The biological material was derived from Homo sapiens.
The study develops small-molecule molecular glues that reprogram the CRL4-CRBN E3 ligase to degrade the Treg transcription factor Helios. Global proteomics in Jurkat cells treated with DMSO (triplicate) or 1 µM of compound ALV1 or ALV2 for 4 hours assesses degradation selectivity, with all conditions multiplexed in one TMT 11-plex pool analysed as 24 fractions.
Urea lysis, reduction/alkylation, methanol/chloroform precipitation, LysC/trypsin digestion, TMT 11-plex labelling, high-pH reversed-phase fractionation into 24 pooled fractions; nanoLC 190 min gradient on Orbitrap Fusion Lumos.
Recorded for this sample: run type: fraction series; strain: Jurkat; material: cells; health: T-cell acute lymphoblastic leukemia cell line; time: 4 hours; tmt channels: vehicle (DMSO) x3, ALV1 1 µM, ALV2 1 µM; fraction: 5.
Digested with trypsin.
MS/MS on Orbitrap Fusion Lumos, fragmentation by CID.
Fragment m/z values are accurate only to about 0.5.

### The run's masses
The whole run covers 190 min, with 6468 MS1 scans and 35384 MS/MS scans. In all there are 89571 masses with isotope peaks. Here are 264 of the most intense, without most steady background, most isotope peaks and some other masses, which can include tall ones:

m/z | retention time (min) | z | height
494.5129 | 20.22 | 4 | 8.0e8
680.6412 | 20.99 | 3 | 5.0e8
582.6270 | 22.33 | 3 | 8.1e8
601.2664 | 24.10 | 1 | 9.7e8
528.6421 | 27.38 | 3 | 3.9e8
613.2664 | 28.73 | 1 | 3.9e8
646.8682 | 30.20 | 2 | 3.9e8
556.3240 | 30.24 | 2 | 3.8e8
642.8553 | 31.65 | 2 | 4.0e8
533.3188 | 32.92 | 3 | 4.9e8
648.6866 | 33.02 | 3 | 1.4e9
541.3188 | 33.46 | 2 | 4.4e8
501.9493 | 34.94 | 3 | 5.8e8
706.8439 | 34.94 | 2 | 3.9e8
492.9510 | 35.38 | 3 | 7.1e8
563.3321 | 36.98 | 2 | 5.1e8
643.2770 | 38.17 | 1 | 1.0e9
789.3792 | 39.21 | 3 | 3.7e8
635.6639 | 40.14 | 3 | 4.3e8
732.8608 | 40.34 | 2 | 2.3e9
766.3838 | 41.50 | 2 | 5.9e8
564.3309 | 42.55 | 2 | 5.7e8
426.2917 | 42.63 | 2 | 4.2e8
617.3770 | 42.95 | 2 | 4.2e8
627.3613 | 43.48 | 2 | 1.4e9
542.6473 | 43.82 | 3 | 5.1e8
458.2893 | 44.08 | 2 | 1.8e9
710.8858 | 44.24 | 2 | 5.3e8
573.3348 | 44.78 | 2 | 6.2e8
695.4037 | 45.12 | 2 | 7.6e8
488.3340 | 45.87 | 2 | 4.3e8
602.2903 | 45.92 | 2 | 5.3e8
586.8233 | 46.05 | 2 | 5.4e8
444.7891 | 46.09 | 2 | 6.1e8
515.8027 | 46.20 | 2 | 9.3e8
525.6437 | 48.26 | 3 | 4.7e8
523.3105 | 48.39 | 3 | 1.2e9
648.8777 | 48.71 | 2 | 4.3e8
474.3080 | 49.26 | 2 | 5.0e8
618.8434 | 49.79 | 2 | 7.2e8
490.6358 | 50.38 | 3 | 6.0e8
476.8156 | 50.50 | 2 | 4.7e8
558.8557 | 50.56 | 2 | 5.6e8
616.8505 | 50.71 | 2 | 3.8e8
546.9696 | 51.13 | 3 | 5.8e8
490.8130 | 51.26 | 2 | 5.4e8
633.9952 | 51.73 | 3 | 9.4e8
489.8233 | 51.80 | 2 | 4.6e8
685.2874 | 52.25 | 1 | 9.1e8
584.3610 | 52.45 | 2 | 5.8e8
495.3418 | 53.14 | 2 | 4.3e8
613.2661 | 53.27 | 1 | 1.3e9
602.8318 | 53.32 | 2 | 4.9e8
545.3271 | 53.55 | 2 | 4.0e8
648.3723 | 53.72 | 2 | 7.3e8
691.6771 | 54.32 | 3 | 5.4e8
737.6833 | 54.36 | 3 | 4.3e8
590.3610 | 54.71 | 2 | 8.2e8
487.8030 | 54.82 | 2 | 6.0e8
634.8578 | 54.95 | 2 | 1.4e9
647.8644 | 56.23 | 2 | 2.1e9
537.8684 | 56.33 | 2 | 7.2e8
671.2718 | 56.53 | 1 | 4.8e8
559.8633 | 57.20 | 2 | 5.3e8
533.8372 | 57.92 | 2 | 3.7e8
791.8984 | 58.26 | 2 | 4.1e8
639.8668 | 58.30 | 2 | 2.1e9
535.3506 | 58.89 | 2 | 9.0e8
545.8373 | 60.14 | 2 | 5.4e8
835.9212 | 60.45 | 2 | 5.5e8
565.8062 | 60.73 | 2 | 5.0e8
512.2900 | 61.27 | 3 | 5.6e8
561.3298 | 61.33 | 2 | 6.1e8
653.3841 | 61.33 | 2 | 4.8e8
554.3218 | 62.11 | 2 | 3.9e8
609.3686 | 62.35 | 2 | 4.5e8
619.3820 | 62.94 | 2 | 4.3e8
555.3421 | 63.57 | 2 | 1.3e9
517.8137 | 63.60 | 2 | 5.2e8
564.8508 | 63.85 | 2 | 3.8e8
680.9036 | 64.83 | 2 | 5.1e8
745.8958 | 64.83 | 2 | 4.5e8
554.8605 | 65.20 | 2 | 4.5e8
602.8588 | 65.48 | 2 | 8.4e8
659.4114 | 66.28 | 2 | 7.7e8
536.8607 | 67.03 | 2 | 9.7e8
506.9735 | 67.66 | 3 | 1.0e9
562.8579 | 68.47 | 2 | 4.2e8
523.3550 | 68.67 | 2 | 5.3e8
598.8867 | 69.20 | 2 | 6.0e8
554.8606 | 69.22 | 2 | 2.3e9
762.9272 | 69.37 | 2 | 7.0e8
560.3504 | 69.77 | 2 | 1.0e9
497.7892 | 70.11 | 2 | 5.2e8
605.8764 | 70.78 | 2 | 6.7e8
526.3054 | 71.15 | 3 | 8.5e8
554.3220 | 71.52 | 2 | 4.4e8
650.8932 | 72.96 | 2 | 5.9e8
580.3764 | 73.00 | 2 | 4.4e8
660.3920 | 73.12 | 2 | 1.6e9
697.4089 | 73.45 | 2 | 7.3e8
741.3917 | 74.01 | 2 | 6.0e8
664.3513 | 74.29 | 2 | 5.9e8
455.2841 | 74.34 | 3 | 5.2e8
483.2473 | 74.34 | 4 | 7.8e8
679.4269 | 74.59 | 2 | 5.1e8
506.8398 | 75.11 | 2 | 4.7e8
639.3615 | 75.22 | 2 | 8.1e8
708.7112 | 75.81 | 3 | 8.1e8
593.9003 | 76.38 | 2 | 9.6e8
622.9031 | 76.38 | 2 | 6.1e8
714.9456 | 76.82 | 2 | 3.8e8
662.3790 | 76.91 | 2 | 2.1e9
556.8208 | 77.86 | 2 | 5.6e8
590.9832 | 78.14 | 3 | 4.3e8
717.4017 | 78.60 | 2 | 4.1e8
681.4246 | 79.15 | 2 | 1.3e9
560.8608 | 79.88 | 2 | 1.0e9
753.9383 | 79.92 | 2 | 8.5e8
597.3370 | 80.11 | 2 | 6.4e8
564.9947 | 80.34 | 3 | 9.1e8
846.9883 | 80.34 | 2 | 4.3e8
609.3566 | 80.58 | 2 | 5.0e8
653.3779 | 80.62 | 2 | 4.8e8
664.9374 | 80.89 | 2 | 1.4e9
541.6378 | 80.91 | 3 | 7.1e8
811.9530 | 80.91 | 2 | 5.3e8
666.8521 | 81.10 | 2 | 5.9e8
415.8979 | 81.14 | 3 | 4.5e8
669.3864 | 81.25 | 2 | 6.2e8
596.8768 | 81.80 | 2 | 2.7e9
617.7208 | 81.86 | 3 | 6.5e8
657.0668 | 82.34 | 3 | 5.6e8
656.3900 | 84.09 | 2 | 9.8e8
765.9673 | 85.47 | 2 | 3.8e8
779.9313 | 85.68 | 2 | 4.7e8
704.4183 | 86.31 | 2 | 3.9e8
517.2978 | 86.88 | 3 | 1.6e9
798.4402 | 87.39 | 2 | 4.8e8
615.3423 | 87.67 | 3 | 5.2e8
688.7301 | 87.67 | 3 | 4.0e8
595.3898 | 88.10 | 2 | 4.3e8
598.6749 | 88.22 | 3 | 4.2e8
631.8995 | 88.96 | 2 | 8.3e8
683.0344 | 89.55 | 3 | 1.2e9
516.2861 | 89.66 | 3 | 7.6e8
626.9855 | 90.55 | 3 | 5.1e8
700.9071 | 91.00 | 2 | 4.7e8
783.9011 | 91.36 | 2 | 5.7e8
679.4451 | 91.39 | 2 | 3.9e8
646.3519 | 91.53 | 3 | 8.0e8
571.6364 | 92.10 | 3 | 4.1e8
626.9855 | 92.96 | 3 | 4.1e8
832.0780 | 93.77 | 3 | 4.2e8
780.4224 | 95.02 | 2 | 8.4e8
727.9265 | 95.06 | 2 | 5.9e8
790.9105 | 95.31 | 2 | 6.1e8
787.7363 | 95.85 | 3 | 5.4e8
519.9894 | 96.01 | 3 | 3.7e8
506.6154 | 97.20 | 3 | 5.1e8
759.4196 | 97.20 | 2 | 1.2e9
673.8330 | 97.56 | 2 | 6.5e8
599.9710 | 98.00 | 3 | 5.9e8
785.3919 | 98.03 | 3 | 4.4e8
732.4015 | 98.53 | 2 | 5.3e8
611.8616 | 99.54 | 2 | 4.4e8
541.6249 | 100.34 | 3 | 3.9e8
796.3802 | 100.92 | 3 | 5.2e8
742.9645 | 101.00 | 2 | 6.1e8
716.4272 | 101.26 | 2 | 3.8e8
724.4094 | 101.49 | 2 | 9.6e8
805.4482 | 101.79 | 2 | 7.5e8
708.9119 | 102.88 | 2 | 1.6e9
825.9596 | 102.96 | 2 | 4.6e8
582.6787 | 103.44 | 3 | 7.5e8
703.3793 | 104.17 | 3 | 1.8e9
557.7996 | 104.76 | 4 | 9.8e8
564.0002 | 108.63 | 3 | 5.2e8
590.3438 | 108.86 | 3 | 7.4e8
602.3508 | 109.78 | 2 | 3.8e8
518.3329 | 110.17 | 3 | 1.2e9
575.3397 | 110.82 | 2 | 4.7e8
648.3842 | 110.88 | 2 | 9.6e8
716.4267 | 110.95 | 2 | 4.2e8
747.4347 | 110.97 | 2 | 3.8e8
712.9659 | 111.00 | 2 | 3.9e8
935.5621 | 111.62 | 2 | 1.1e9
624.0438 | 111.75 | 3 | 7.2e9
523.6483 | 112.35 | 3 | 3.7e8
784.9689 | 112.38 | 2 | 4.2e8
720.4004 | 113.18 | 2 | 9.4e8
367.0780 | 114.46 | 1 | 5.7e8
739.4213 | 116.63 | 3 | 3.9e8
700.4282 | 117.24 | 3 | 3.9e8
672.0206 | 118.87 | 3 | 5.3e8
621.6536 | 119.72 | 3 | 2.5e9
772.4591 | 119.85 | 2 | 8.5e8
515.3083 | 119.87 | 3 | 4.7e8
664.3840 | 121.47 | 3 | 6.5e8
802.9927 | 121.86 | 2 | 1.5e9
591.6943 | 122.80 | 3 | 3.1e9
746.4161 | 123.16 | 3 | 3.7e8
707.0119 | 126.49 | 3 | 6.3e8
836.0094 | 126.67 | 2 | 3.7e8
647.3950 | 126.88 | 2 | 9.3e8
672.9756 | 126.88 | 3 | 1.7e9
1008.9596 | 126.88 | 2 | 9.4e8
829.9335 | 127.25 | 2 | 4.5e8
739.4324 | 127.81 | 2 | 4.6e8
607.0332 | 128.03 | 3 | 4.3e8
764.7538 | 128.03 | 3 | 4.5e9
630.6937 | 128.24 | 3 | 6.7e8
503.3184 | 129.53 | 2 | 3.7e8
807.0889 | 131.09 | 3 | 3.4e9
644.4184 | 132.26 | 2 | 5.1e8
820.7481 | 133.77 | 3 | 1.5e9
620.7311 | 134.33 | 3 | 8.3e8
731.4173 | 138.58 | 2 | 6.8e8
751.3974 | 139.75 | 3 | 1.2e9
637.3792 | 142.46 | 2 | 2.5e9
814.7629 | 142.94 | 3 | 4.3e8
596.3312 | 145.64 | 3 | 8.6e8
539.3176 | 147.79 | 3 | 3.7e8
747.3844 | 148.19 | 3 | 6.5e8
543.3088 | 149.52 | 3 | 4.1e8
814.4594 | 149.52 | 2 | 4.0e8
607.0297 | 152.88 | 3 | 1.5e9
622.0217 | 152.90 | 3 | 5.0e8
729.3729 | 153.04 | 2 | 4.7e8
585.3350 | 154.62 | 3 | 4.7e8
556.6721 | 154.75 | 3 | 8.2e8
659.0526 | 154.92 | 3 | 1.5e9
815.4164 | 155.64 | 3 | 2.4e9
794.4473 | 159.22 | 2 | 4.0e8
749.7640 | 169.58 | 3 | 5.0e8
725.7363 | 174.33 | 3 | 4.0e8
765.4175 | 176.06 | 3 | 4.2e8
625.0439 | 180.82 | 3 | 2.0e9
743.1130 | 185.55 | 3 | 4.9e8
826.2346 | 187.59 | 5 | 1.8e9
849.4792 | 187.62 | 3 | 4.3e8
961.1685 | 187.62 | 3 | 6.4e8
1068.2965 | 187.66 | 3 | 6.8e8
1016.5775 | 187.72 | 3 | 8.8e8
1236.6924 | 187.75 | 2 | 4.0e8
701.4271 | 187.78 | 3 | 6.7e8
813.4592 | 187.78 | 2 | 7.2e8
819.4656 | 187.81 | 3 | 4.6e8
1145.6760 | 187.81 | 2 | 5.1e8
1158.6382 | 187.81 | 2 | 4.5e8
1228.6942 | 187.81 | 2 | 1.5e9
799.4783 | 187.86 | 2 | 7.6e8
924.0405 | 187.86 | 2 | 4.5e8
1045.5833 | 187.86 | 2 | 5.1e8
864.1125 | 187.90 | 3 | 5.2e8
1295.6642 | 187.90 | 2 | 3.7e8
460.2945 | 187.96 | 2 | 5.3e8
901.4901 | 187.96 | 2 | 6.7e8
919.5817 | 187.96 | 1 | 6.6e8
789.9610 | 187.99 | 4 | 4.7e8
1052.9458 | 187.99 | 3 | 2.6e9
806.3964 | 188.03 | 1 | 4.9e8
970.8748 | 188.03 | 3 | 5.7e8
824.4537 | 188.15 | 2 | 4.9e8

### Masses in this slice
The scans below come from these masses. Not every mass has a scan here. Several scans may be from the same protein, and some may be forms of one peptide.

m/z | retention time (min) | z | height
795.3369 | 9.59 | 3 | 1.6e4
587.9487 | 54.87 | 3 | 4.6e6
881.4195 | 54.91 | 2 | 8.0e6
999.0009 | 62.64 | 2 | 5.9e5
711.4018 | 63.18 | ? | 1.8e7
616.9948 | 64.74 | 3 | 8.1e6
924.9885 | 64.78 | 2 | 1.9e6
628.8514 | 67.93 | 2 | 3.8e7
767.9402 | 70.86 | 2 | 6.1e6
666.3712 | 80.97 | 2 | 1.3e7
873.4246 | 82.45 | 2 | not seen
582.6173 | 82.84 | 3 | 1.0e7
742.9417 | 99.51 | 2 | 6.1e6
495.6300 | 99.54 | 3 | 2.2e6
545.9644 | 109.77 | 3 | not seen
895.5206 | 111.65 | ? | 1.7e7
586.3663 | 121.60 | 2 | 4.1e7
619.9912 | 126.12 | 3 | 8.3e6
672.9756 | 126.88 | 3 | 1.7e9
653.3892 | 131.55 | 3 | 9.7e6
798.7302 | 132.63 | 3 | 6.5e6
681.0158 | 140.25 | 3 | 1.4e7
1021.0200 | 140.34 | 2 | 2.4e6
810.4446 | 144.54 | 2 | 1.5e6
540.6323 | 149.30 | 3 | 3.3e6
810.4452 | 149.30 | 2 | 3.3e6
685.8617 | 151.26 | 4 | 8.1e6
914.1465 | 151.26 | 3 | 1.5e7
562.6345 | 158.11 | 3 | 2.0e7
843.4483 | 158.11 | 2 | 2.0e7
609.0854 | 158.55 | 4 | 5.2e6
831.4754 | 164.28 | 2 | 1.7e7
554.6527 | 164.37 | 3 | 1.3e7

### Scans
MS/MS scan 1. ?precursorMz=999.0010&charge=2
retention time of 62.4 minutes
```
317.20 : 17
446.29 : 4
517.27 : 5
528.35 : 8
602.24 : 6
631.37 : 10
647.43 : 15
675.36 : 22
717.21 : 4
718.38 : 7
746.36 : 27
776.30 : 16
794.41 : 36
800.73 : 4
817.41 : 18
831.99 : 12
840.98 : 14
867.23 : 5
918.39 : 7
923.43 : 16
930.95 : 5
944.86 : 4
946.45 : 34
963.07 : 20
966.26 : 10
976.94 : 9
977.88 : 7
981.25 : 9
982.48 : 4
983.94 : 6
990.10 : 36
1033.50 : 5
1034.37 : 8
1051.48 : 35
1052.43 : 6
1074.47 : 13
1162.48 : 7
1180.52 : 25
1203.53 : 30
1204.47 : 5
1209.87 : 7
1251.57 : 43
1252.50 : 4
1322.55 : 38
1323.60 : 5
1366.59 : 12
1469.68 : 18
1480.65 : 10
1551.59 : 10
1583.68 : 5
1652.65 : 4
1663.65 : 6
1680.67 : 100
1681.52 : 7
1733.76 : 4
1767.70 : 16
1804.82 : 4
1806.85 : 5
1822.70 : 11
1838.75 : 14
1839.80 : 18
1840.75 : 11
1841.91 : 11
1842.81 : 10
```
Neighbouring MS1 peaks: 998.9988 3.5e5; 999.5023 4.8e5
Top hit: (+229.16)-SPNFAAEQEYNATVAR
How sure: very high, 99%
Fragment ions:
317.20 → b1
446.29 → y4
517.27 → y5
528.35 → b3
631.37 → y6
647.43 → a4
675.36 → b4
718.38 → a5
746.36 → b5
776.30 → y7-H2O
794.41 → y7
817.41 → b6
831.99 → y15-H2O²⁺
840.98 → y15²⁺
918.39 → a7
923.43 → y8
946.45 → b7
990.10 → p-H2O²⁺
1033.50 → y9-H2O
1034.37 → y9-NH3
1051.48 → y9
1052.43 → y9 13C
1074.47 → b8
1162.48 → y10-H2O
1180.52 → y10
1203.53 → b9
1204.47 → b9 13C
1251.57 → y11
1252.50 → y11 13C
1322.55 → y12
1323.60 → y12 13C
1366.59 → b10
1469.68 → y13
1480.65 → b11
1551.59 → b12
1583.68 → y14
1652.65 → b13
1663.65 → y15-NH3
1680.67 → y15
1681.52 → y15 13C
1733.76 → b14-H2O
1804.82 → b15-H2O
1822.70 → b15

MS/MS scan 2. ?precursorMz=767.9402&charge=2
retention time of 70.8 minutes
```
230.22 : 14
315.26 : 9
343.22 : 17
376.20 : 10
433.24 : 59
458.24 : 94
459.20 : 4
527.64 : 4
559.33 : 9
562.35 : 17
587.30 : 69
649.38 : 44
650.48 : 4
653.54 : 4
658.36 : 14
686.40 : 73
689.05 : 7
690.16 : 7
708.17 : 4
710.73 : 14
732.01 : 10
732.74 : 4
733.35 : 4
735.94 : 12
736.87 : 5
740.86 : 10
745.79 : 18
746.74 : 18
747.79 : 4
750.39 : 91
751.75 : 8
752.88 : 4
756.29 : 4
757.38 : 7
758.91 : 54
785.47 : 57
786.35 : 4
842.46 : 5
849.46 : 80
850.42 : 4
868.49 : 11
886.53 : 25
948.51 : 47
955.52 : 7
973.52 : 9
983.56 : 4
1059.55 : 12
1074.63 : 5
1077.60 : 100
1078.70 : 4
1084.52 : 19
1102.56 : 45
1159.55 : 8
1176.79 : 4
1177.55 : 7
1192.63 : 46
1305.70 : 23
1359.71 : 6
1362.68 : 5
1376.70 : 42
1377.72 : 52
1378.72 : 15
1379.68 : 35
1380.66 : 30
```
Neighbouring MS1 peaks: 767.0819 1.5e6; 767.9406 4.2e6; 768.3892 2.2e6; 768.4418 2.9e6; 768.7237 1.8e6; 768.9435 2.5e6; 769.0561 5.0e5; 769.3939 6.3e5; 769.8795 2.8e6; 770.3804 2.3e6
Top hit: (+229.16)-LDEVVTSEGK(+229.16)
How sure: very high, 99%
Fragment ions:
315.26 → a1
343.22 → b1
376.20 → y1
433.24 → y2
458.24 → b2
459.20 → b2 13C
559.33 → a3
562.35 → y3
587.30 → b3
649.38 → y4
650.48 → y4 13C
658.36 → a4
686.40 → b4
733.35 → y5-NH3
750.39 → y5
757.38 → a5
758.91 → p-H2O²⁺
785.47 → b5
786.35 → b5 13C
849.46 → y6
850.42 → y6 13C
868.49 → b6-H2O
886.53 → b6
948.51 → y7
955.52 → b7-H2O
973.52 → b7
1059.55 → y8-H2O
1074.63 → a8
1077.60 → y8
1078.70 → y8 13C
1084.52 → b8-H2O
1102.56 → b8
1159.55 → b9
1192.63 → y9

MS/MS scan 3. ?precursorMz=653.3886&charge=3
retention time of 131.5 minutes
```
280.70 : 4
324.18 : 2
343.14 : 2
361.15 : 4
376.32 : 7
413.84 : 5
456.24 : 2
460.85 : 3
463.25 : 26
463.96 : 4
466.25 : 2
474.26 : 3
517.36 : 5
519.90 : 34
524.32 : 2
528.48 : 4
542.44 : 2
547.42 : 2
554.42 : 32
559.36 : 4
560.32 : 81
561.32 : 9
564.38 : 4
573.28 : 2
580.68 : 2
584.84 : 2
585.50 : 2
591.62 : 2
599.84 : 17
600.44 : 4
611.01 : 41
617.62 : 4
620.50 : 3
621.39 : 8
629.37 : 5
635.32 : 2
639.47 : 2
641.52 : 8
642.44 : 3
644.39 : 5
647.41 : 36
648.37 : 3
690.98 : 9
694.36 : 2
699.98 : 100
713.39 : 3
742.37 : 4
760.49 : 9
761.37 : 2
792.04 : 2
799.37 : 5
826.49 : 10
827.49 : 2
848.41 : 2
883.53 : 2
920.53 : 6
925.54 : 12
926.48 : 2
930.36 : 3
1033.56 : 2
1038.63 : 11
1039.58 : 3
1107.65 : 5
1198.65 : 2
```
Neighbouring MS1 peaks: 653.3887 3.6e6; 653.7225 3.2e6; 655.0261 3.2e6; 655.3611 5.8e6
Top hit: (+229.16)-VGQQAIVLC(+57.02)ISPSK(+229.16)
How sure: very high, 99%
Fragment ions:
280.70 → y3²⁺
324.18 → y4²⁺
376.32 → y1
460.85 → y6²⁺
463.25 → y2 or b7²⁺
517.36 → y7²⁺
519.90 → b8²⁺
560.32 → y3
561.32 → y3 13C
599.84 → b9²⁺
629.37 → y4-H2O
647.41 → y4
648.37 → y4 13C
690.98 → b11-H2O²⁺
699.98 → b11²⁺
713.39 → b5
742.37 → y5-H2O
760.49 → y5
761.37 → y5 13C
792.04 → b13²⁺
826.49 → b6
827.49 → b6 13C
920.53 → y6
925.54 → b7
926.48 → b7 13C
1033.56 → y7
1038.63 → b8
1039.58 → b8 13C
1198.65 → b9

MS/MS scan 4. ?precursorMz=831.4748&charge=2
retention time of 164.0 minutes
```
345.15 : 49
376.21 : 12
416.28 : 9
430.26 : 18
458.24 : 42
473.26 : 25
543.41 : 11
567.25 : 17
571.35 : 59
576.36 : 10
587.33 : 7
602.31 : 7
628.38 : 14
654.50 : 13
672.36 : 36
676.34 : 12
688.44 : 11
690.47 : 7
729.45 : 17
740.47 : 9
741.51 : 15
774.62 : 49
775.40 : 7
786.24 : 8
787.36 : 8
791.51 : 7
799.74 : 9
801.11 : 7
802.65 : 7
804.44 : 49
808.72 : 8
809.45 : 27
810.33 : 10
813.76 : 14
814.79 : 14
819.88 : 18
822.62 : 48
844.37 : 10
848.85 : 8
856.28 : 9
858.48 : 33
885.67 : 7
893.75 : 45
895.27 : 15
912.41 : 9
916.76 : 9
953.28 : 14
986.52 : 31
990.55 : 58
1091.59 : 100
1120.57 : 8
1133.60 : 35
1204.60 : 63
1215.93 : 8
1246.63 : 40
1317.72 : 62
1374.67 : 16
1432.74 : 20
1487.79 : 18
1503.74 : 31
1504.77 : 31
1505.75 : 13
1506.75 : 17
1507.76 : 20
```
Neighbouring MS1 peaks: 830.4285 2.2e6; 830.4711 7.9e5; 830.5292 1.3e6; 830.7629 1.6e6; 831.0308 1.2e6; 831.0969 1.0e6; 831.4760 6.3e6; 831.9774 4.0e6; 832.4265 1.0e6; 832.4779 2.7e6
Top hit: (+229.16)-DLLTGEQFIQLR
How sure: very high, 99%
Fragment ions:
345.15 → b1
416.28 → y3
430.26 → a2
458.24 → b2
543.41 → a3
571.35 → b3
654.50 → b4-H2O
672.36 → b4
676.34 → y5
729.45 → b5
787.36 → y6-NH3
804.44 → y6
822.62 → p-H2O²⁺
858.48 → b6
986.52 → b7
990.55 → y8
1091.59 → y9
1133.60 → b8
1204.60 → y10
1246.63 → b9
1317.72 → y11
1374.67 → b10
1487.79 → b11

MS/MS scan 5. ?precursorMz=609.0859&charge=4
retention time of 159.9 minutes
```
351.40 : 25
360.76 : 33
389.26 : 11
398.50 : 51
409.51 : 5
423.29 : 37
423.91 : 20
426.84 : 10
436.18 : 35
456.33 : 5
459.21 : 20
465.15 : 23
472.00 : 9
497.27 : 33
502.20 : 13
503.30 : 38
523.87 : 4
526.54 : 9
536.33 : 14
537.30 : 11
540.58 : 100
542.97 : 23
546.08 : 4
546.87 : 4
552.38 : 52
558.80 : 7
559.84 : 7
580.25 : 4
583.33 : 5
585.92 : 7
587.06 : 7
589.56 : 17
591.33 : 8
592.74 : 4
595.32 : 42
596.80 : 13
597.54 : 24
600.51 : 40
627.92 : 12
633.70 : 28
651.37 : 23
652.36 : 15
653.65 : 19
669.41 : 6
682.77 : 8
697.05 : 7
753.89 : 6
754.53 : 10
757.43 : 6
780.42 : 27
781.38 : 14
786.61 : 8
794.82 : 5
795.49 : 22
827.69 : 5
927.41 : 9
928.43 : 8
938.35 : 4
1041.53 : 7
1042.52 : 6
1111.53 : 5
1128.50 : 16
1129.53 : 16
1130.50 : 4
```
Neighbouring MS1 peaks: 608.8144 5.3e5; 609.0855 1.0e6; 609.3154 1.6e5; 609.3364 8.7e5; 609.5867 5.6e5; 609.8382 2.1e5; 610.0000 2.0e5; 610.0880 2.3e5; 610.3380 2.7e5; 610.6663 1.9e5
Top hit: (+229.16)-K(+229.16)EEPHLLSNFEDFLTR
How sure: very high, 99%
Fragment ions:
389.26 → y3
423.29 → b3²⁺
465.15 → b8³⁺
472.00 → b4²⁺
503.30 → b9³⁺
536.33 → y4
540.58 → b5²⁺
552.38 → b10³⁺
595.32 → b11³⁺
596.80 → b6²⁺
633.70 → b12³⁺
651.37 → y5
653.65 → b7²⁺
697.05 → b8²⁺
780.42 → y6
781.38 → y6 13C
927.41 → y7
1041.53 → y8
1111.53 → y9-NH3
1128.50 → y9

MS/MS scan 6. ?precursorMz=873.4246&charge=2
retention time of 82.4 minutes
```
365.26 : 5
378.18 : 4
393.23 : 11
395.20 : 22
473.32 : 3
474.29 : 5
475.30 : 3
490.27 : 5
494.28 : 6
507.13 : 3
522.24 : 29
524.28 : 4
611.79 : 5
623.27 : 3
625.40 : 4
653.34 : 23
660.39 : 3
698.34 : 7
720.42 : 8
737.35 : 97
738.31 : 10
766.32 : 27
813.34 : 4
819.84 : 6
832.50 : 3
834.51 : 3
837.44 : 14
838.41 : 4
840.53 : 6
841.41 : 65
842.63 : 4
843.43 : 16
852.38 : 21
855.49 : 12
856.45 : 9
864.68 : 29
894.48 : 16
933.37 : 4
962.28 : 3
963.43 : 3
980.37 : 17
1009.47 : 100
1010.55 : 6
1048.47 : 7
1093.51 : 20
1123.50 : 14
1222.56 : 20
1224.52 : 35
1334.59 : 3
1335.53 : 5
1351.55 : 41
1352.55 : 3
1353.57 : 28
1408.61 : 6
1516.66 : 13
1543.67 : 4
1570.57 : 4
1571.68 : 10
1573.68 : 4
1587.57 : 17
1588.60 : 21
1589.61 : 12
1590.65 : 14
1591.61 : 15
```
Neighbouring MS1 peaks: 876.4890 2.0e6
Top hit: (+229.16)-YEMLQDNVEGYR
How sure: very high, 99%
Fragment ions:
365.26 → a1
378.18 → y3-NH3
393.23 → b1
395.20 → y3
494.28 → a2
507.13 → y4-NH3
522.24 → b2
524.28 → y4
623.27 → y5
625.40 → a3
653.34 → b3
737.35 → y6
738.31 → y6 13C
766.32 → b4
852.38 → y7
864.68 → p-H2O²⁺
894.48 → b5
963.43 → y8-NH3
980.37 → y8
1009.47 → b6
1010.55 → b6 13C
1093.51 → y9
1123.50 → b7
1222.56 → b8
1224.52 → y10
1334.59 → b9-NH3
1335.53 → y11-H2O
1351.55 → b9
1352.55 → b9 13C
1353.57 → y11
1408.61 → b10
1543.67 → a11
1571.68 → b11

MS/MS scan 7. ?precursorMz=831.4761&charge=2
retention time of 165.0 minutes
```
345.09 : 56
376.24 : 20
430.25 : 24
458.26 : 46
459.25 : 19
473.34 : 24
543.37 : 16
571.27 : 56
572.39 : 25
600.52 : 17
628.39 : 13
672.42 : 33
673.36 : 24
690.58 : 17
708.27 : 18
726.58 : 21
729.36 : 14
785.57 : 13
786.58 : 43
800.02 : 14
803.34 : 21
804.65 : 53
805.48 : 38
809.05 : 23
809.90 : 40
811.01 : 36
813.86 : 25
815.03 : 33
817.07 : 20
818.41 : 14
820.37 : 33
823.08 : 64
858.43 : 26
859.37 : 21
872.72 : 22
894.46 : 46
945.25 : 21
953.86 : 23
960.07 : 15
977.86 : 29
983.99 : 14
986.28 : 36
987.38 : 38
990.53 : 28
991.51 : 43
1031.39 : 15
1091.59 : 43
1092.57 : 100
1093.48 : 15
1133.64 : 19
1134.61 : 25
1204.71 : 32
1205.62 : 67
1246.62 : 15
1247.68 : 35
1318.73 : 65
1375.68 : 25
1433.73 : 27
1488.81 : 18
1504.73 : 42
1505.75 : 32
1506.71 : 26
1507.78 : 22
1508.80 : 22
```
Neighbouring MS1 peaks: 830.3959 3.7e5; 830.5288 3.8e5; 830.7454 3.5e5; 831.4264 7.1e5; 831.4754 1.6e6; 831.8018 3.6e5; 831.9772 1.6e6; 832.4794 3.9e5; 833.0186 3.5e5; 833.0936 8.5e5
The same precursor as scan 4. The peaks in common include scan 4's b5, b6, b8, b9, y6, y8, y9 and y10.
Top hit: (+229.16)-DLLTGEQFIQLR
How sure: very high, 99%
Fragment ions:
345.09 → b1
430.25 → a2
458.26 → b2
459.25 → b2 13C
543.37 → a3
571.27 → b3
572.39 → b3 13C
672.42 → b4
729.36 → b5
804.65 → y6
858.43 → b6
990.53 → y8
1091.59 → y9
1133.64 → b8
1204.71 → y10
1246.62 → b9

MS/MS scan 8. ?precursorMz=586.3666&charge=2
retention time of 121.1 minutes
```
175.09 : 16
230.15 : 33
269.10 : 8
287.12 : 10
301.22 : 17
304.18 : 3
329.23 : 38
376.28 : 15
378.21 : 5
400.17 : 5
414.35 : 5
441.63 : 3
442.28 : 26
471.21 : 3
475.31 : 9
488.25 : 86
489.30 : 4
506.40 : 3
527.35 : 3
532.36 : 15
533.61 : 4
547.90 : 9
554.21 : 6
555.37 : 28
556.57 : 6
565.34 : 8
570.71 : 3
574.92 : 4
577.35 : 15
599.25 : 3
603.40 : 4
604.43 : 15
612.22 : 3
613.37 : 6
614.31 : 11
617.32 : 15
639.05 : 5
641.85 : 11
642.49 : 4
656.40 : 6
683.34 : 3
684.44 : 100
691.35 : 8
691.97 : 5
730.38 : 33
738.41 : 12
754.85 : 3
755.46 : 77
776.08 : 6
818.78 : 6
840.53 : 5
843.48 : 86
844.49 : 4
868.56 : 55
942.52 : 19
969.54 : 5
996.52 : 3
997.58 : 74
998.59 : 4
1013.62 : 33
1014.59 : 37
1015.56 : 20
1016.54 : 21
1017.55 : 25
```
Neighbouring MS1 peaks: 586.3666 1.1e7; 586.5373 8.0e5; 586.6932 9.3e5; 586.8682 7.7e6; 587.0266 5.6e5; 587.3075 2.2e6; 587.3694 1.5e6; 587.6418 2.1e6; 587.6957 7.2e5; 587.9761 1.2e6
Top hit: (+229.16)-VLLEAIER
How sure: very high, 99%
Fragment ions:
175.09 → y1
287.12 → y2-NH3
301.22 → a1
304.18 → y2
329.23 → b1
400.17 → y3-NH3
414.35 → a2
442.28 → b2
471.21 → y4-NH3
488.25 → y4
489.30 → y4 13C
527.35 → a3
555.37 → b3
556.57 → b3 13C
577.35 → p-H2O²⁺
599.25 → y5-H2O
617.32 → y5
656.40 → a4
684.44 → b4
730.38 → y6
755.46 → b5
840.53 → a6
843.48 → y7
844.49 → y7 13C
868.56 → b6
969.54 → a7
997.58 → b7
998.59 → b7 13C

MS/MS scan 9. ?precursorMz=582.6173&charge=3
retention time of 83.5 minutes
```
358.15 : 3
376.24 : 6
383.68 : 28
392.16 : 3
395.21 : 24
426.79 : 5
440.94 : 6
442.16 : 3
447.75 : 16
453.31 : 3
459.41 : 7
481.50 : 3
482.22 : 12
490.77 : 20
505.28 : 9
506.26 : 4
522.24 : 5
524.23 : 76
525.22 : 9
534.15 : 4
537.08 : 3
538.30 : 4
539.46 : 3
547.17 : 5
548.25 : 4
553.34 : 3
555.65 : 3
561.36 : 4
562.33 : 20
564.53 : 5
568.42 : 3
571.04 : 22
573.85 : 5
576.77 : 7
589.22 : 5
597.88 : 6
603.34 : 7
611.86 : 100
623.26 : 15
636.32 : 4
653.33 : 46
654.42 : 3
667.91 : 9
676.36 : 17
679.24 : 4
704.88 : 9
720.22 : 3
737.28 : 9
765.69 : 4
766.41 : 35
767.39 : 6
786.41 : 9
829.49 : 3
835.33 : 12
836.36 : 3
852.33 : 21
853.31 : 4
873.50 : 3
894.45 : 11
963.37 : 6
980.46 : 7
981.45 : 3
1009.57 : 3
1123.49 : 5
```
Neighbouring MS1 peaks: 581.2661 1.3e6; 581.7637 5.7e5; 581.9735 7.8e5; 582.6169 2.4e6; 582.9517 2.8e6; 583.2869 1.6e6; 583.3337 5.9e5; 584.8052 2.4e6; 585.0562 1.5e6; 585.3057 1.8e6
Same neutral mass as scan 6, in a different charge state. Recurring here: that scan's b6, b7, y3, y4, y5, y6, y7 and y8.
Top hit: (+229.16)-YEMLQDNVEGYR
How sure: very high, 99%
Fragment ions:
383.68 → b4²⁺
395.21 → y3
426.79 → y7²⁺
447.75 → b5²⁺
482.22 → y8-NH3²⁺ or y8-H2O²⁺
490.77 → y8²⁺
505.28 → b6²⁺
522.24 → b2
524.23 → y4
525.22 → y4 13C
562.33 → b7²⁺
611.86 → b8²⁺
623.26 → y5
653.33 → b3
654.42 → b3 13C
676.36 → b9²⁺
704.88 → b10²⁺
737.28 → y6
766.41 → b4
767.39 → b4 13C
786.41 → b11²⁺
835.33 → y7-NH3
836.36 → y7-NH3 13C
852.33 → y7
853.31 → y7 13C
894.45 → b5
980.46 → y8
981.45 → y8 13C
1009.57 → b6
1123.49 → b7

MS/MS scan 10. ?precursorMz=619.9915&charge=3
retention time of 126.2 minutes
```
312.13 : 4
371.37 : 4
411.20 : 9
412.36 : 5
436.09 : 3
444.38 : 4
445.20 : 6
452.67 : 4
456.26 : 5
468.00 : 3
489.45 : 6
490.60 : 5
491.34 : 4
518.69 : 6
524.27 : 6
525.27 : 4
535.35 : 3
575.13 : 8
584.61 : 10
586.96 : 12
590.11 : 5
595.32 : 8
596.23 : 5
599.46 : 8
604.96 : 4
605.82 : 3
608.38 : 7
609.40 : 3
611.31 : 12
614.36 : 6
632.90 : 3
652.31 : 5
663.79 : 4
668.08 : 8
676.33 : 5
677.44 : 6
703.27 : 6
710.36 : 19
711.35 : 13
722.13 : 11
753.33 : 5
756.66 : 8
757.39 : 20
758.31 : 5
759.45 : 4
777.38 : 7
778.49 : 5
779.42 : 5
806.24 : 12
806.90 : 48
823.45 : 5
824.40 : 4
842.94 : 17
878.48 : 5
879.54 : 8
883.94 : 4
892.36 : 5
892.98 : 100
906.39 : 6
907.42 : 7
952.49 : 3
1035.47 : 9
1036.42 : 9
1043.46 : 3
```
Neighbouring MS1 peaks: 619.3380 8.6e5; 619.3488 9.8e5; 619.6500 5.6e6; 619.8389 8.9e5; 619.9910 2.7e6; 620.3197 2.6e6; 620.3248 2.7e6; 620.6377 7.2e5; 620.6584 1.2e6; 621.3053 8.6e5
Top hit: (+229.16)-VDMTTEEIDALVHR
How sure: very high, 99%
Fragment ions:
312.13 → y2
411.20 → y3
524.27 → y4
575.13 → b3 or b8²⁺
595.32 → y5
668.08 → b10²⁺
676.33 → b4
710.36 → y6
777.38 → b5
823.45 → y7
906.39 → b6
952.49 → y8
1035.47 → b7

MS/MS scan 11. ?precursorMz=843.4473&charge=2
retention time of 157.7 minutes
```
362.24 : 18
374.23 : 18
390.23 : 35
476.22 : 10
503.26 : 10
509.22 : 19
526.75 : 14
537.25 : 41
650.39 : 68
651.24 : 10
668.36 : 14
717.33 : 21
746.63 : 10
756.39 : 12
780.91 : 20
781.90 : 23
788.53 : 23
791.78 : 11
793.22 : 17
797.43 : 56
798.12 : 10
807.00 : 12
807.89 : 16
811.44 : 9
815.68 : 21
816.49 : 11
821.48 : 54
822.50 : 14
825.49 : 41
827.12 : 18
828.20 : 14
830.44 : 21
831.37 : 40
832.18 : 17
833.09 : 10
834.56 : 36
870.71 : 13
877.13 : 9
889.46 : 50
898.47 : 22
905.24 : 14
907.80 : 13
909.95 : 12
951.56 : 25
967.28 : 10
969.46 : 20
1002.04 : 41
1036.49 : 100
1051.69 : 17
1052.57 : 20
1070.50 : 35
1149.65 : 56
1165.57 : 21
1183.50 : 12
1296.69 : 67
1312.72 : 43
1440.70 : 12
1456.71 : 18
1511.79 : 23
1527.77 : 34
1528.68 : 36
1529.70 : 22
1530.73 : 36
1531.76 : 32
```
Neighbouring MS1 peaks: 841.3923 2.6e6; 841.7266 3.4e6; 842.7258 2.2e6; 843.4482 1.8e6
Top hit: (+229.16)-C(+57.02)FLFTATLEQAR
How sure: very high, 99%
Fragment ions:
362.24 → a1
374.23 → y3
390.23 → b1
503.26 → y4
509.22 → a2
537.25 → b2
650.39 → b3
651.24 → b3 13C
717.33 → y6
788.53 → y7
797.43 → b4
834.56 → p-H2O²⁺
889.46 → y8
898.47 → b5
951.56 → b6-H2O
969.46 → b6
1036.49 → y9
1052.57 → b7-H2O
1070.50 → b7
1149.65 → y10
1165.57 → b8-H2O
1183.50 → b8
1296.69 → y11
1312.72 → b9
1440.70 → b10
1511.79 → b11

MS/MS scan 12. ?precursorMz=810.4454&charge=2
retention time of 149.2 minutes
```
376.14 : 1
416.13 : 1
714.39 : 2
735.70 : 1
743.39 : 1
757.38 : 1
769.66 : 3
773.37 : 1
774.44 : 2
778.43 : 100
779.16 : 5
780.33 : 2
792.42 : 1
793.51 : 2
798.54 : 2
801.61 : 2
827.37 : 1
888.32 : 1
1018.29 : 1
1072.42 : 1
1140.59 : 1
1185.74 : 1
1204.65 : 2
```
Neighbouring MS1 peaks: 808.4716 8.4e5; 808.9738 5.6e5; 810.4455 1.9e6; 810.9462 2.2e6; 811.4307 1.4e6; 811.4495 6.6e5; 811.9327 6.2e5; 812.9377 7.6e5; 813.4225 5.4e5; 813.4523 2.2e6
Top hit: (+229.16)-GEGLQLMNLM(+15.99)LR
How sure: high, 90%
Fragment ions:
801.61 → p-H2O²⁺

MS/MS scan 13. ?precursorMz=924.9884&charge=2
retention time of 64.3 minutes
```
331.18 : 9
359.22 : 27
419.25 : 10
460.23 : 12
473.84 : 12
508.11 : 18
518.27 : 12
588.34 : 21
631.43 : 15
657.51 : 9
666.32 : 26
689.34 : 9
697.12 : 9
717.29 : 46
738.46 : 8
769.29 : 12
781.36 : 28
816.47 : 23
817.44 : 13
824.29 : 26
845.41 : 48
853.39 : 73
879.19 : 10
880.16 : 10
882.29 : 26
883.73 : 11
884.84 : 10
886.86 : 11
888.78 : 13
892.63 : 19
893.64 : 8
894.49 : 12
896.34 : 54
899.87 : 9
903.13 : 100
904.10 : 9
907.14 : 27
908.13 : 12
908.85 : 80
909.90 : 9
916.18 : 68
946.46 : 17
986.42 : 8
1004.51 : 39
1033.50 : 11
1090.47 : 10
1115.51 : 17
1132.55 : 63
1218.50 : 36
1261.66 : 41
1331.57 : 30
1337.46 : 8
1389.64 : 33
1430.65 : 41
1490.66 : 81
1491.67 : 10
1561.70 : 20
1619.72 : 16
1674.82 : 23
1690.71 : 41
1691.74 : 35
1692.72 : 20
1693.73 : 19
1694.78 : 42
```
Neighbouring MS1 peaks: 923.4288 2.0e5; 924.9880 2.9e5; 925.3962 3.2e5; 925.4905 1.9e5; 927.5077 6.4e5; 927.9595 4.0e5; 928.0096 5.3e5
Top hit: (+229.16)-ETQEQTSGQLVMLR
How sure: very high, 99%
Fragment ions:
331.18 → a1
359.22 → b1
419.25 → y3
460.23 → b2
518.27 → y4
588.34 → b3
631.43 → y5 or y11²⁺
689.34 → a4
717.29 → b4
816.47 → y7
817.44 → y7 13C
845.41 → b5
916.18 → p-H2O²⁺
946.46 → b6
986.42 → y9-H2O
1004.51 → y9
1033.50 → b7
1090.47 → b8
1115.51 → y10-NH3
1132.55 → y10
1218.50 → b9
1261.66 → y11
1331.57 → b10
1389.64 → y12
1430.65 → b11
1490.66 → y13
1491.67 → y13 13C
1561.70 → b12
1674.82 → b13

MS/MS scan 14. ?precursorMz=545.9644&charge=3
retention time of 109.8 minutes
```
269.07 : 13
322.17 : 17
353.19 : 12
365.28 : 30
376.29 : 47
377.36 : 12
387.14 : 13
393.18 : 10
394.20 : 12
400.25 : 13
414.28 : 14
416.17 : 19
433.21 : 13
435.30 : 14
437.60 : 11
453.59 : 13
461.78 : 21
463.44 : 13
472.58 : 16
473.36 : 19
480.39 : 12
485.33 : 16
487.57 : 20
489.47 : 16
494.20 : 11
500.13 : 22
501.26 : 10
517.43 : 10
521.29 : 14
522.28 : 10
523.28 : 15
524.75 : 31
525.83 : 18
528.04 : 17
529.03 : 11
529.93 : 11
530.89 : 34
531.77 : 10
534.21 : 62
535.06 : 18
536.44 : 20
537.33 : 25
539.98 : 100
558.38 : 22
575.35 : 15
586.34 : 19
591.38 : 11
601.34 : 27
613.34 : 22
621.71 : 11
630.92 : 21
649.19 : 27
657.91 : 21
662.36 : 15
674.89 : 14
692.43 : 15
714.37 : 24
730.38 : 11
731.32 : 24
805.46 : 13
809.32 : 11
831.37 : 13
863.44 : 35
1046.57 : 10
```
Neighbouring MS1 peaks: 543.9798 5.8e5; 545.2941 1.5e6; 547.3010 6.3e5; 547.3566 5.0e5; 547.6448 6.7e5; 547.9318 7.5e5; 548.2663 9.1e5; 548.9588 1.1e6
Top hit: (+229.16)-GEGLQLM(+15.99)NLM(+15.99)LR
How sure: very high, 99%
Fragment ions:
414.28 → b6²⁺
416.17 → b2
435.30 → y3
461.78 → y7²⁺
473.36 → b3
539.98 → p-H2O³⁺
586.34 → b4
601.34 → b9²⁺
662.36 → y5
674.89 → b10²⁺
714.37 → b5
731.32 → b11²⁺
809.32 → y6

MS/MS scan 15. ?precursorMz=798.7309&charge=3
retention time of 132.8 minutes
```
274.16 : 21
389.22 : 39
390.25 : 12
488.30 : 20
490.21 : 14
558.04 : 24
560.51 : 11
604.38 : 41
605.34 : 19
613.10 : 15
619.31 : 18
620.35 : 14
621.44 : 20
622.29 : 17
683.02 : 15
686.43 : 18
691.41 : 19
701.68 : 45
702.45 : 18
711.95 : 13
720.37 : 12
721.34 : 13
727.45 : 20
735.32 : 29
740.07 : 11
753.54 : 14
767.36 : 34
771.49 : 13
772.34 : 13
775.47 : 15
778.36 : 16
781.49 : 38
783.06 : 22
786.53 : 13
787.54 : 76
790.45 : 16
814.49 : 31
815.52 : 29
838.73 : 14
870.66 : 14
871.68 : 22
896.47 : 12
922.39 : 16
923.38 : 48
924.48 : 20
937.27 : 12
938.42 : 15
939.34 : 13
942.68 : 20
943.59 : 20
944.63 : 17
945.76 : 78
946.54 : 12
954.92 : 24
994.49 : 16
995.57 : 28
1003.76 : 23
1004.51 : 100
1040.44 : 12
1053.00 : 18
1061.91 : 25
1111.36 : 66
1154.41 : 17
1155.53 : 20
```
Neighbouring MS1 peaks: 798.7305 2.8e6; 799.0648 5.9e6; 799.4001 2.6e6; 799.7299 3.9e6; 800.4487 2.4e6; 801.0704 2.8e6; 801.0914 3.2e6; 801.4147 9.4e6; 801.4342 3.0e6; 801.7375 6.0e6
Top hit: (+229.16)-FINPIQNGQC(+57.02)ADSTMVDVR
How sure: very high, 99%
Fragment ions:
274.16 → y2
389.22 → y3
390.25 → y3 13C
488.30 → y4
604.38 → b3
605.34 → b3 13C
619.31 → y5
621.44 → b9²⁺
701.68 → b10²⁺
720.37 → y6
786.53 → a5
814.49 → b5
922.39 → y8
942.68 → b6
994.49 → b16-H2O²⁺
1003.76 → b16²⁺

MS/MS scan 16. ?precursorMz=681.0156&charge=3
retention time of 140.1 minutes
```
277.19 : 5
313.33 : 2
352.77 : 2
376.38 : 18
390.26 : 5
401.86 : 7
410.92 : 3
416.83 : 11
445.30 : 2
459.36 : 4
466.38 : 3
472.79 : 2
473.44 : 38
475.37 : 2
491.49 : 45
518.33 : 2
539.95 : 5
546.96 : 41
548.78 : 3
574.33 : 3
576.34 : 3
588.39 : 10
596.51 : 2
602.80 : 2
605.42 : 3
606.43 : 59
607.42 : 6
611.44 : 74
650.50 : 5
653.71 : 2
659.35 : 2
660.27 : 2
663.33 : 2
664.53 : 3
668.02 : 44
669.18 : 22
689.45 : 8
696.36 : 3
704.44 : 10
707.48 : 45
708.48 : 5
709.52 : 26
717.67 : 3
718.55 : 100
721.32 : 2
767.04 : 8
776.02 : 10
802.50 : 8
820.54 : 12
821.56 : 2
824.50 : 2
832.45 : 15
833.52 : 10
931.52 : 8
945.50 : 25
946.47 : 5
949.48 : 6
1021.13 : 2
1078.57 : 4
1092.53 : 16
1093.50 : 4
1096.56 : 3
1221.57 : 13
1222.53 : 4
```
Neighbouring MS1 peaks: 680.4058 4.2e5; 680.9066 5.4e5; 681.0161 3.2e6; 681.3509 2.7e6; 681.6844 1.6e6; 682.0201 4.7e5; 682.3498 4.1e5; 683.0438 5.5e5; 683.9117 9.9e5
Top hit: (+229.16)-DC(+57.02)AQQLFELTDDK(+229.16)
How sure: very high, 99%
Fragment ions:
376.38 → y1
410.92 → y5²⁺
416.83 → b5²⁺
466.38 → y6-H2O²⁺
473.44 → b6²⁺
475.37 → y6²⁺
491.49 → y2
539.95 → y7-H2O²⁺
546.96 → b7²⁺
548.78 → y7²⁺
576.34 → b3
588.39 → y3-H2O
605.42 → y8²⁺
606.43 → y3
607.42 → y3 13C
611.44 → b8²⁺
668.02 → b9²⁺
689.45 → y4-H2O
704.44 → b4
707.48 → y4
708.48 → y4 13C
709.52 → b10-H2O²⁺
718.55 → b10²⁺
767.04 → b11-H2O²⁺
776.02 → b11²⁺
802.50 → y5-H2O
820.54 → y5
821.56 → y5 13C
824.50 → b12-H2O²⁺
832.45 → b5
945.50 → b6
946.47 → b6 13C
949.48 → y6
1092.53 → b7
1093.50 → b7 13C
1096.56 → y7
1221.57 → b8
1222.53 → b8 13C

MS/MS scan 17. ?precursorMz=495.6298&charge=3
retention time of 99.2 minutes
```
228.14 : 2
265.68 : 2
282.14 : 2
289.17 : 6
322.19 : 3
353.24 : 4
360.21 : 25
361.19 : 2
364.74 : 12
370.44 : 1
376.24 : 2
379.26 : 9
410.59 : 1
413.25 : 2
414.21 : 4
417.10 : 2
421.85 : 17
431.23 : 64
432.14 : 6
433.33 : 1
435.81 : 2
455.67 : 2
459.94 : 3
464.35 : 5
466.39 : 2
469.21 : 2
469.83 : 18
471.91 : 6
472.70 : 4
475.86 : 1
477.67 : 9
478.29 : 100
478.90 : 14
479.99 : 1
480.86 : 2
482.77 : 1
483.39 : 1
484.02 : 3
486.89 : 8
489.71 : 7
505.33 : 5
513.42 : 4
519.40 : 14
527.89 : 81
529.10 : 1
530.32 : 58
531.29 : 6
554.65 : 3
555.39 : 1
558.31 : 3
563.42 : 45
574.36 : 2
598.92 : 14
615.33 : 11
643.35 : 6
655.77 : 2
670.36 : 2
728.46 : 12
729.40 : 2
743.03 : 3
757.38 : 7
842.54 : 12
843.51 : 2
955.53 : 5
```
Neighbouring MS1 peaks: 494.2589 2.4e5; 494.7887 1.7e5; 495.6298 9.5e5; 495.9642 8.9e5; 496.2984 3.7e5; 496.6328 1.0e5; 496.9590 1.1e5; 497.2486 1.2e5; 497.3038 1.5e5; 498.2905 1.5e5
Top hit: (+229.16)-AGSLGINLVAANR
How sure: very high, 99%
Fragment ions:
289.17 → y2
322.19 → y6²⁺
360.21 → y3
361.19 → y3 13C
364.74 → b6²⁺
379.26 → y7²⁺
414.21 → y4-NH3
421.85 → b7²⁺
431.23 → y4
432.14 → y4 13C
464.35 → y9²⁺
478.29 → b8²⁺
527.89 → b9²⁺
530.32 → y5
531.29 → y5 13C
558.31 → b4
563.42 → b10²⁺
598.92 → b11²⁺
615.33 → b5
643.35 → y6
728.46 → b6
729.40 → b6 13C
757.38 → y7
842.54 → b7
843.51 → b7 13C
955.53 → b8

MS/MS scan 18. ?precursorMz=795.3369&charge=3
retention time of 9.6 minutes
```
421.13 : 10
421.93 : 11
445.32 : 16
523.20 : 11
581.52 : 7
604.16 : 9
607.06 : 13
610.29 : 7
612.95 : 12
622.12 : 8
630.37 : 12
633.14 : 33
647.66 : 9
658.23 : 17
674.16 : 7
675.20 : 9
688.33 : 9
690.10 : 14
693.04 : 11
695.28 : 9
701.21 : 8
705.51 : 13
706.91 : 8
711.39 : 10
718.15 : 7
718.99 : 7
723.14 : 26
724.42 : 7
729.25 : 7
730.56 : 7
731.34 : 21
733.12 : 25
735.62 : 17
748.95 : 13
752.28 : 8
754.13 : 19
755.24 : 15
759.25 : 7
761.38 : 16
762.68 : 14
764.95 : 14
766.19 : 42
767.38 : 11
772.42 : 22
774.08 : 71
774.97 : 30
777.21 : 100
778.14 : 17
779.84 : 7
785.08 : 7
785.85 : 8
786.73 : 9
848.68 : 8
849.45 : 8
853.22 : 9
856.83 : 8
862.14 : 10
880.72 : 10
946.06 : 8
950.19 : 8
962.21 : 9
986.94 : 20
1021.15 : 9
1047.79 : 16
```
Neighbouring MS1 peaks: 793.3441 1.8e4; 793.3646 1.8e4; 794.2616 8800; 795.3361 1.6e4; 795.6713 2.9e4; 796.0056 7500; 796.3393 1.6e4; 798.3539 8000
Top hit: unassigned

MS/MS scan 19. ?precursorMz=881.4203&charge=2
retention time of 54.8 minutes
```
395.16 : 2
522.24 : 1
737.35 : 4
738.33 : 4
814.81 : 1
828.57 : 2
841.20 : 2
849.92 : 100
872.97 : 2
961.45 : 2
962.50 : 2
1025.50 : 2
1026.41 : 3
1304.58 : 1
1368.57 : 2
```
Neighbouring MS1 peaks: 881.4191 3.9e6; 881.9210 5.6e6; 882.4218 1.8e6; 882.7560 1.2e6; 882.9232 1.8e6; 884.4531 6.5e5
Against scan 6, this peptide measures about 15.99 Da heavier. Shared peaks include scan 6's b2, y3 and y6. Shifted by that mass: that scan's b6 to 1025.50.
Top hit: (+229.16)-YEM(+15.99)LQDNVEGYR
How sure: high, 90%
Fragment ions:
395.16 → y3
522.24 → b2
737.35 → y6
962.50 → y8-H2O
1025.50 → b6

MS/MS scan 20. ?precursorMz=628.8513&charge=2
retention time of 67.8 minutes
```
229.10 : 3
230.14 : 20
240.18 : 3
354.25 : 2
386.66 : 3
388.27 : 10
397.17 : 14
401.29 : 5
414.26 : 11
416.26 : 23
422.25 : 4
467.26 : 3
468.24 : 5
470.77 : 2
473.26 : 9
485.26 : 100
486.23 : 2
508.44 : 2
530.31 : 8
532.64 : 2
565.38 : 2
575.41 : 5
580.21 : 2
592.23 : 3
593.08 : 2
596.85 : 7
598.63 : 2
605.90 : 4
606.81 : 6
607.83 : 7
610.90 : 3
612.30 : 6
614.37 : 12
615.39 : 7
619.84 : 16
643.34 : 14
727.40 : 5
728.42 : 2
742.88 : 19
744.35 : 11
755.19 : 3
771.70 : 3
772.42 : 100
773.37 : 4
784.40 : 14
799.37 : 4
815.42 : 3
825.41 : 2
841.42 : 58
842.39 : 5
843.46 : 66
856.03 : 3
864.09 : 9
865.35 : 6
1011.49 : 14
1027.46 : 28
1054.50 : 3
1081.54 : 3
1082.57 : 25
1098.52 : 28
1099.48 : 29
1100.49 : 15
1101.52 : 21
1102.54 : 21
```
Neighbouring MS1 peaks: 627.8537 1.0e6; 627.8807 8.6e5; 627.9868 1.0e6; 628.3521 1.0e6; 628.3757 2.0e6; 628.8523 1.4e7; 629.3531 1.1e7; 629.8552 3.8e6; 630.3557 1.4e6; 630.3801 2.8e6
Top hit: (+229.16)-WGGLEAPAAR
How sure: very high, 99%
Fragment ions:
229.10 → y2-NH3
388.27 → a1
397.17 → y4-NH3
414.26 → y4
416.26 → b1
467.26 → y5-H2O
468.24 → y5-NH3
473.26 → b2
485.26 → y5
486.23 → y5 13C
530.31 → b3
614.37 → y6
619.84 → p-H2O²⁺
643.34 → b4
727.40 → y7
728.42 → y7 13C
772.42 → b5
773.37 → b5 13C
784.40 → y8
815.42 → a6
825.41 → b6-H2O
841.42 → y9
842.39 → y9 13C
843.46 → b6
1011.49 → b8
1082.57 → b9

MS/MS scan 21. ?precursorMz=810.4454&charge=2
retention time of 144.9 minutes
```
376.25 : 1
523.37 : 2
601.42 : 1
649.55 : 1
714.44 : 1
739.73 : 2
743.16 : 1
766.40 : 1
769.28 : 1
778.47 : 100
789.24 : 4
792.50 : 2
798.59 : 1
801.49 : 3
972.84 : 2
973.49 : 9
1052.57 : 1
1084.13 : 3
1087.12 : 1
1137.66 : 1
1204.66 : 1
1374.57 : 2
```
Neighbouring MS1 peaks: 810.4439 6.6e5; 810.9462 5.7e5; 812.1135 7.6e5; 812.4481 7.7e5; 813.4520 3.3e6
Top hit: (+229.16)-GEGLQLM(+15.99)NLMLR
How sure: low, 45%
Could also be: (+229.16)-EEIINC(+57.02)AQGK(+229.16) (very low, 20%); (+229.16)-GEGLQLMNLM(+15.99)LR (very low, 15%)
Fragment ions for the leading candidate:
801.49 → p-H2O²⁺

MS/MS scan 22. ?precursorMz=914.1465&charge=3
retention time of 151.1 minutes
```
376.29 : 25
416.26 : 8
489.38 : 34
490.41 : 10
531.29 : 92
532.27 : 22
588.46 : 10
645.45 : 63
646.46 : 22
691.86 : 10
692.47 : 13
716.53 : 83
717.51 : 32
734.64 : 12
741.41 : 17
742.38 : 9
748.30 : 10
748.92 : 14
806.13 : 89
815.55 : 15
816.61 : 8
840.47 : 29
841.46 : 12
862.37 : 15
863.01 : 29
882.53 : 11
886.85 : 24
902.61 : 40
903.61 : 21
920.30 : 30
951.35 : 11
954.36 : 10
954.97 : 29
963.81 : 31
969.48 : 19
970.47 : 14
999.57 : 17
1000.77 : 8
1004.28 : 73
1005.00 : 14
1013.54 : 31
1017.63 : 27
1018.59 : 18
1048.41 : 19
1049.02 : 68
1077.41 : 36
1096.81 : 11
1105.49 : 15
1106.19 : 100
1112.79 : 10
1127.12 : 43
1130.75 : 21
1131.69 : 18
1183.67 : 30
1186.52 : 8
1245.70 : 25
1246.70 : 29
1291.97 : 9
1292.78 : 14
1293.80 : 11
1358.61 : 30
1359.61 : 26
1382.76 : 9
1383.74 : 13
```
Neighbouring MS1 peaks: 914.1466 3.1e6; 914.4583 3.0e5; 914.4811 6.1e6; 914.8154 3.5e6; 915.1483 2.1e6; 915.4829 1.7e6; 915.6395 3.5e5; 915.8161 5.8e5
Top hit: (+229.16)-GEDPLVEGC(+57.02)TAHDLDSVAGVLK(+229.16)
How sure: very high, 99%
Fragment ions:
376.29 → y1
416.26 → b2
489.38 → y2
490.41 → y2 13C
531.29 → b3
532.27 → b3 13C
588.46 → y3
645.45 → y4
646.46 → y4 13C
691.86 → y11²⁺
716.53 → y5
717.51 → y5 13C
741.41 → b5
742.38 → b5 13C
748.30 → b12²⁺
806.13 → b13²⁺
815.55 → y6
816.61 → y6 13C
840.47 → b6
841.46 → b6 13C
862.37 → b14²⁺
902.61 → y7
903.61 → y7 13C
920.30 → b15²⁺
963.81 → b16²⁺
969.48 → b7
970.47 → b7 13C
999.57 → y8-H2O
1017.63 → y8
1018.59 → y8 13C
1077.41 → b19²⁺
1105.49 → y19²⁺
1130.75 → y9
1131.69 → y9 13C
1186.52 → b9
1245.70 → y10
1358.61 → b11
1359.61 → b11 13C
1382.76 → y11

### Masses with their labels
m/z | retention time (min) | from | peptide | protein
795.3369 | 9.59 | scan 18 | no label | -
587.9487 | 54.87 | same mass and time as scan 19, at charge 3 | (+229.16)-YEM(+15.99)LQDNVEGYR | TPR
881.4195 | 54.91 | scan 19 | (+229.16)-YEM(+15.99)LQDNVEGYR | TPR
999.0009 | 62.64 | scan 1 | (+229.16)-SPNFAAEQEYNATVAR | KDM4C
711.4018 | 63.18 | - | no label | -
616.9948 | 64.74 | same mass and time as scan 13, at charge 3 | (+229.16)-ETQEQTSGQLVMLR | CRACR2A
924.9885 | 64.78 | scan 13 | (+229.16)-ETQEQTSGQLVMLR | CRACR2A
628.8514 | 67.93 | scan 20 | (+229.16)-WGGLEAPAAR | USP19
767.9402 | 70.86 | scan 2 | (+229.16)-LDEVVTSEGK(+229.16) | KDM4C
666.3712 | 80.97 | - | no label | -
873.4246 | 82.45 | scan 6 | (+229.16)-YEMLQDNVEGYR | TPR
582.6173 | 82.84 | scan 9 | (+229.16)-YEMLQDNVEGYR | TPR
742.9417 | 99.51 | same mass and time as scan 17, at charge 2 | (+229.16)-AGSLGINLVAANR | ATRX
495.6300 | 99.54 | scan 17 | (+229.16)-AGSLGINLVAANR | ATRX
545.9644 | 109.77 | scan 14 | (+229.16)-GEGLQLM(+15.99)NLM(+15.99)LR | CTNNBL1
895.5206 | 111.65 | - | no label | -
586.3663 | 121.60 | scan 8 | (+229.16)-VLLEAIER | PRPF39
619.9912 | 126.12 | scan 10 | (+229.16)-VDMTTEEIDALVHR | METAP1D
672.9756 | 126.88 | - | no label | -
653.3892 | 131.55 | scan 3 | (+229.16)-VGQQAIVLC(+57.02)ISPSK(+229.16) | NRF1
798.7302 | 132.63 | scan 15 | (+229.16)-FINPIQNGQC(+57.02)ADSTMVDVR | ATRX
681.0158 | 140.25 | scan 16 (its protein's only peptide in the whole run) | (+229.16)-DC(+57.02)AQQLFELTDDK(+229.16) | E2F6 (rests on one peptide)
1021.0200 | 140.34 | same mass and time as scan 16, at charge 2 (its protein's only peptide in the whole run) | (+229.16)-DC(+57.02)AQQLFELTDDK(+229.16) | E2F6 (rests on one peptide)
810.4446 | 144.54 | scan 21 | (+229.16)-GEGLQLM(+15.99)NLMLR (only a guess) | CTNNBL1, if the peptide is right
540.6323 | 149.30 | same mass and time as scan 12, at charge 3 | (+229.16)-GEGLQLMNLM(+15.99)LR | CTNNBL1
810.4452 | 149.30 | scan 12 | (+229.16)-GEGLQLMNLM(+15.99)LR | CTNNBL1
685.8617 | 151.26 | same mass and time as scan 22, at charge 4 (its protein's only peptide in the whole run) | (+229.16)-GEDPLVEGC(+57.02)TAHDLDSVAGVLK(+229.16) | ARHGAP4 (rests on one peptide)
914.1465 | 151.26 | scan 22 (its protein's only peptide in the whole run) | (+229.16)-GEDPLVEGC(+57.02)TAHDLDSVAGVLK(+229.16) | ARHGAP4 (rests on one peptide)
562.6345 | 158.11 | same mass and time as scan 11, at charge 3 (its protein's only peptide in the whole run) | (+229.16)-C(+57.02)FLFTATLEQAR | PNKP (rests on one peptide)
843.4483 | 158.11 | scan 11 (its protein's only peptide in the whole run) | (+229.16)-C(+57.02)FLFTATLEQAR | PNKP (rests on one peptide)
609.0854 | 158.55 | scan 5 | (+229.16)-K(+229.16)EEPHLLSNFEDFLTR | CRACR2A
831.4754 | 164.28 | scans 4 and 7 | (+229.16)-DLLTGEQFIQLR | PRPF39
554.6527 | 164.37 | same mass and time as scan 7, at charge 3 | (+229.16)-DLLTGEQFIQLR | PRPF39

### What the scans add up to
- Scans 1 and 2: 2 peptides of Lysine-specific demethylase 4C (KDM4C, Q9H3R0). These scans cover residues 625-640 and 672-681 of its 1056 residues.
- Scans 4, 7 and 8: 2 peptides of Pre-mRNA-processing factor 39 (PRPF39, Q86UA1). These scans cover residues 258-269 and 515-522 of its 669 residues.
- Scans 5 and 13: 2 peptides of EF-hand calcium-binding domain-containing protein 4B (CRACR2A, Q9BSW2). These scans cover residues 40-53 and 188-203 of its 731 residues.
- Scans 15 and 17: 2 peptides of Transcriptional regulator ATRX (ATRX, P46100). These scans cover residues 1780-1798 and 2119-2131 of its 2492 residues.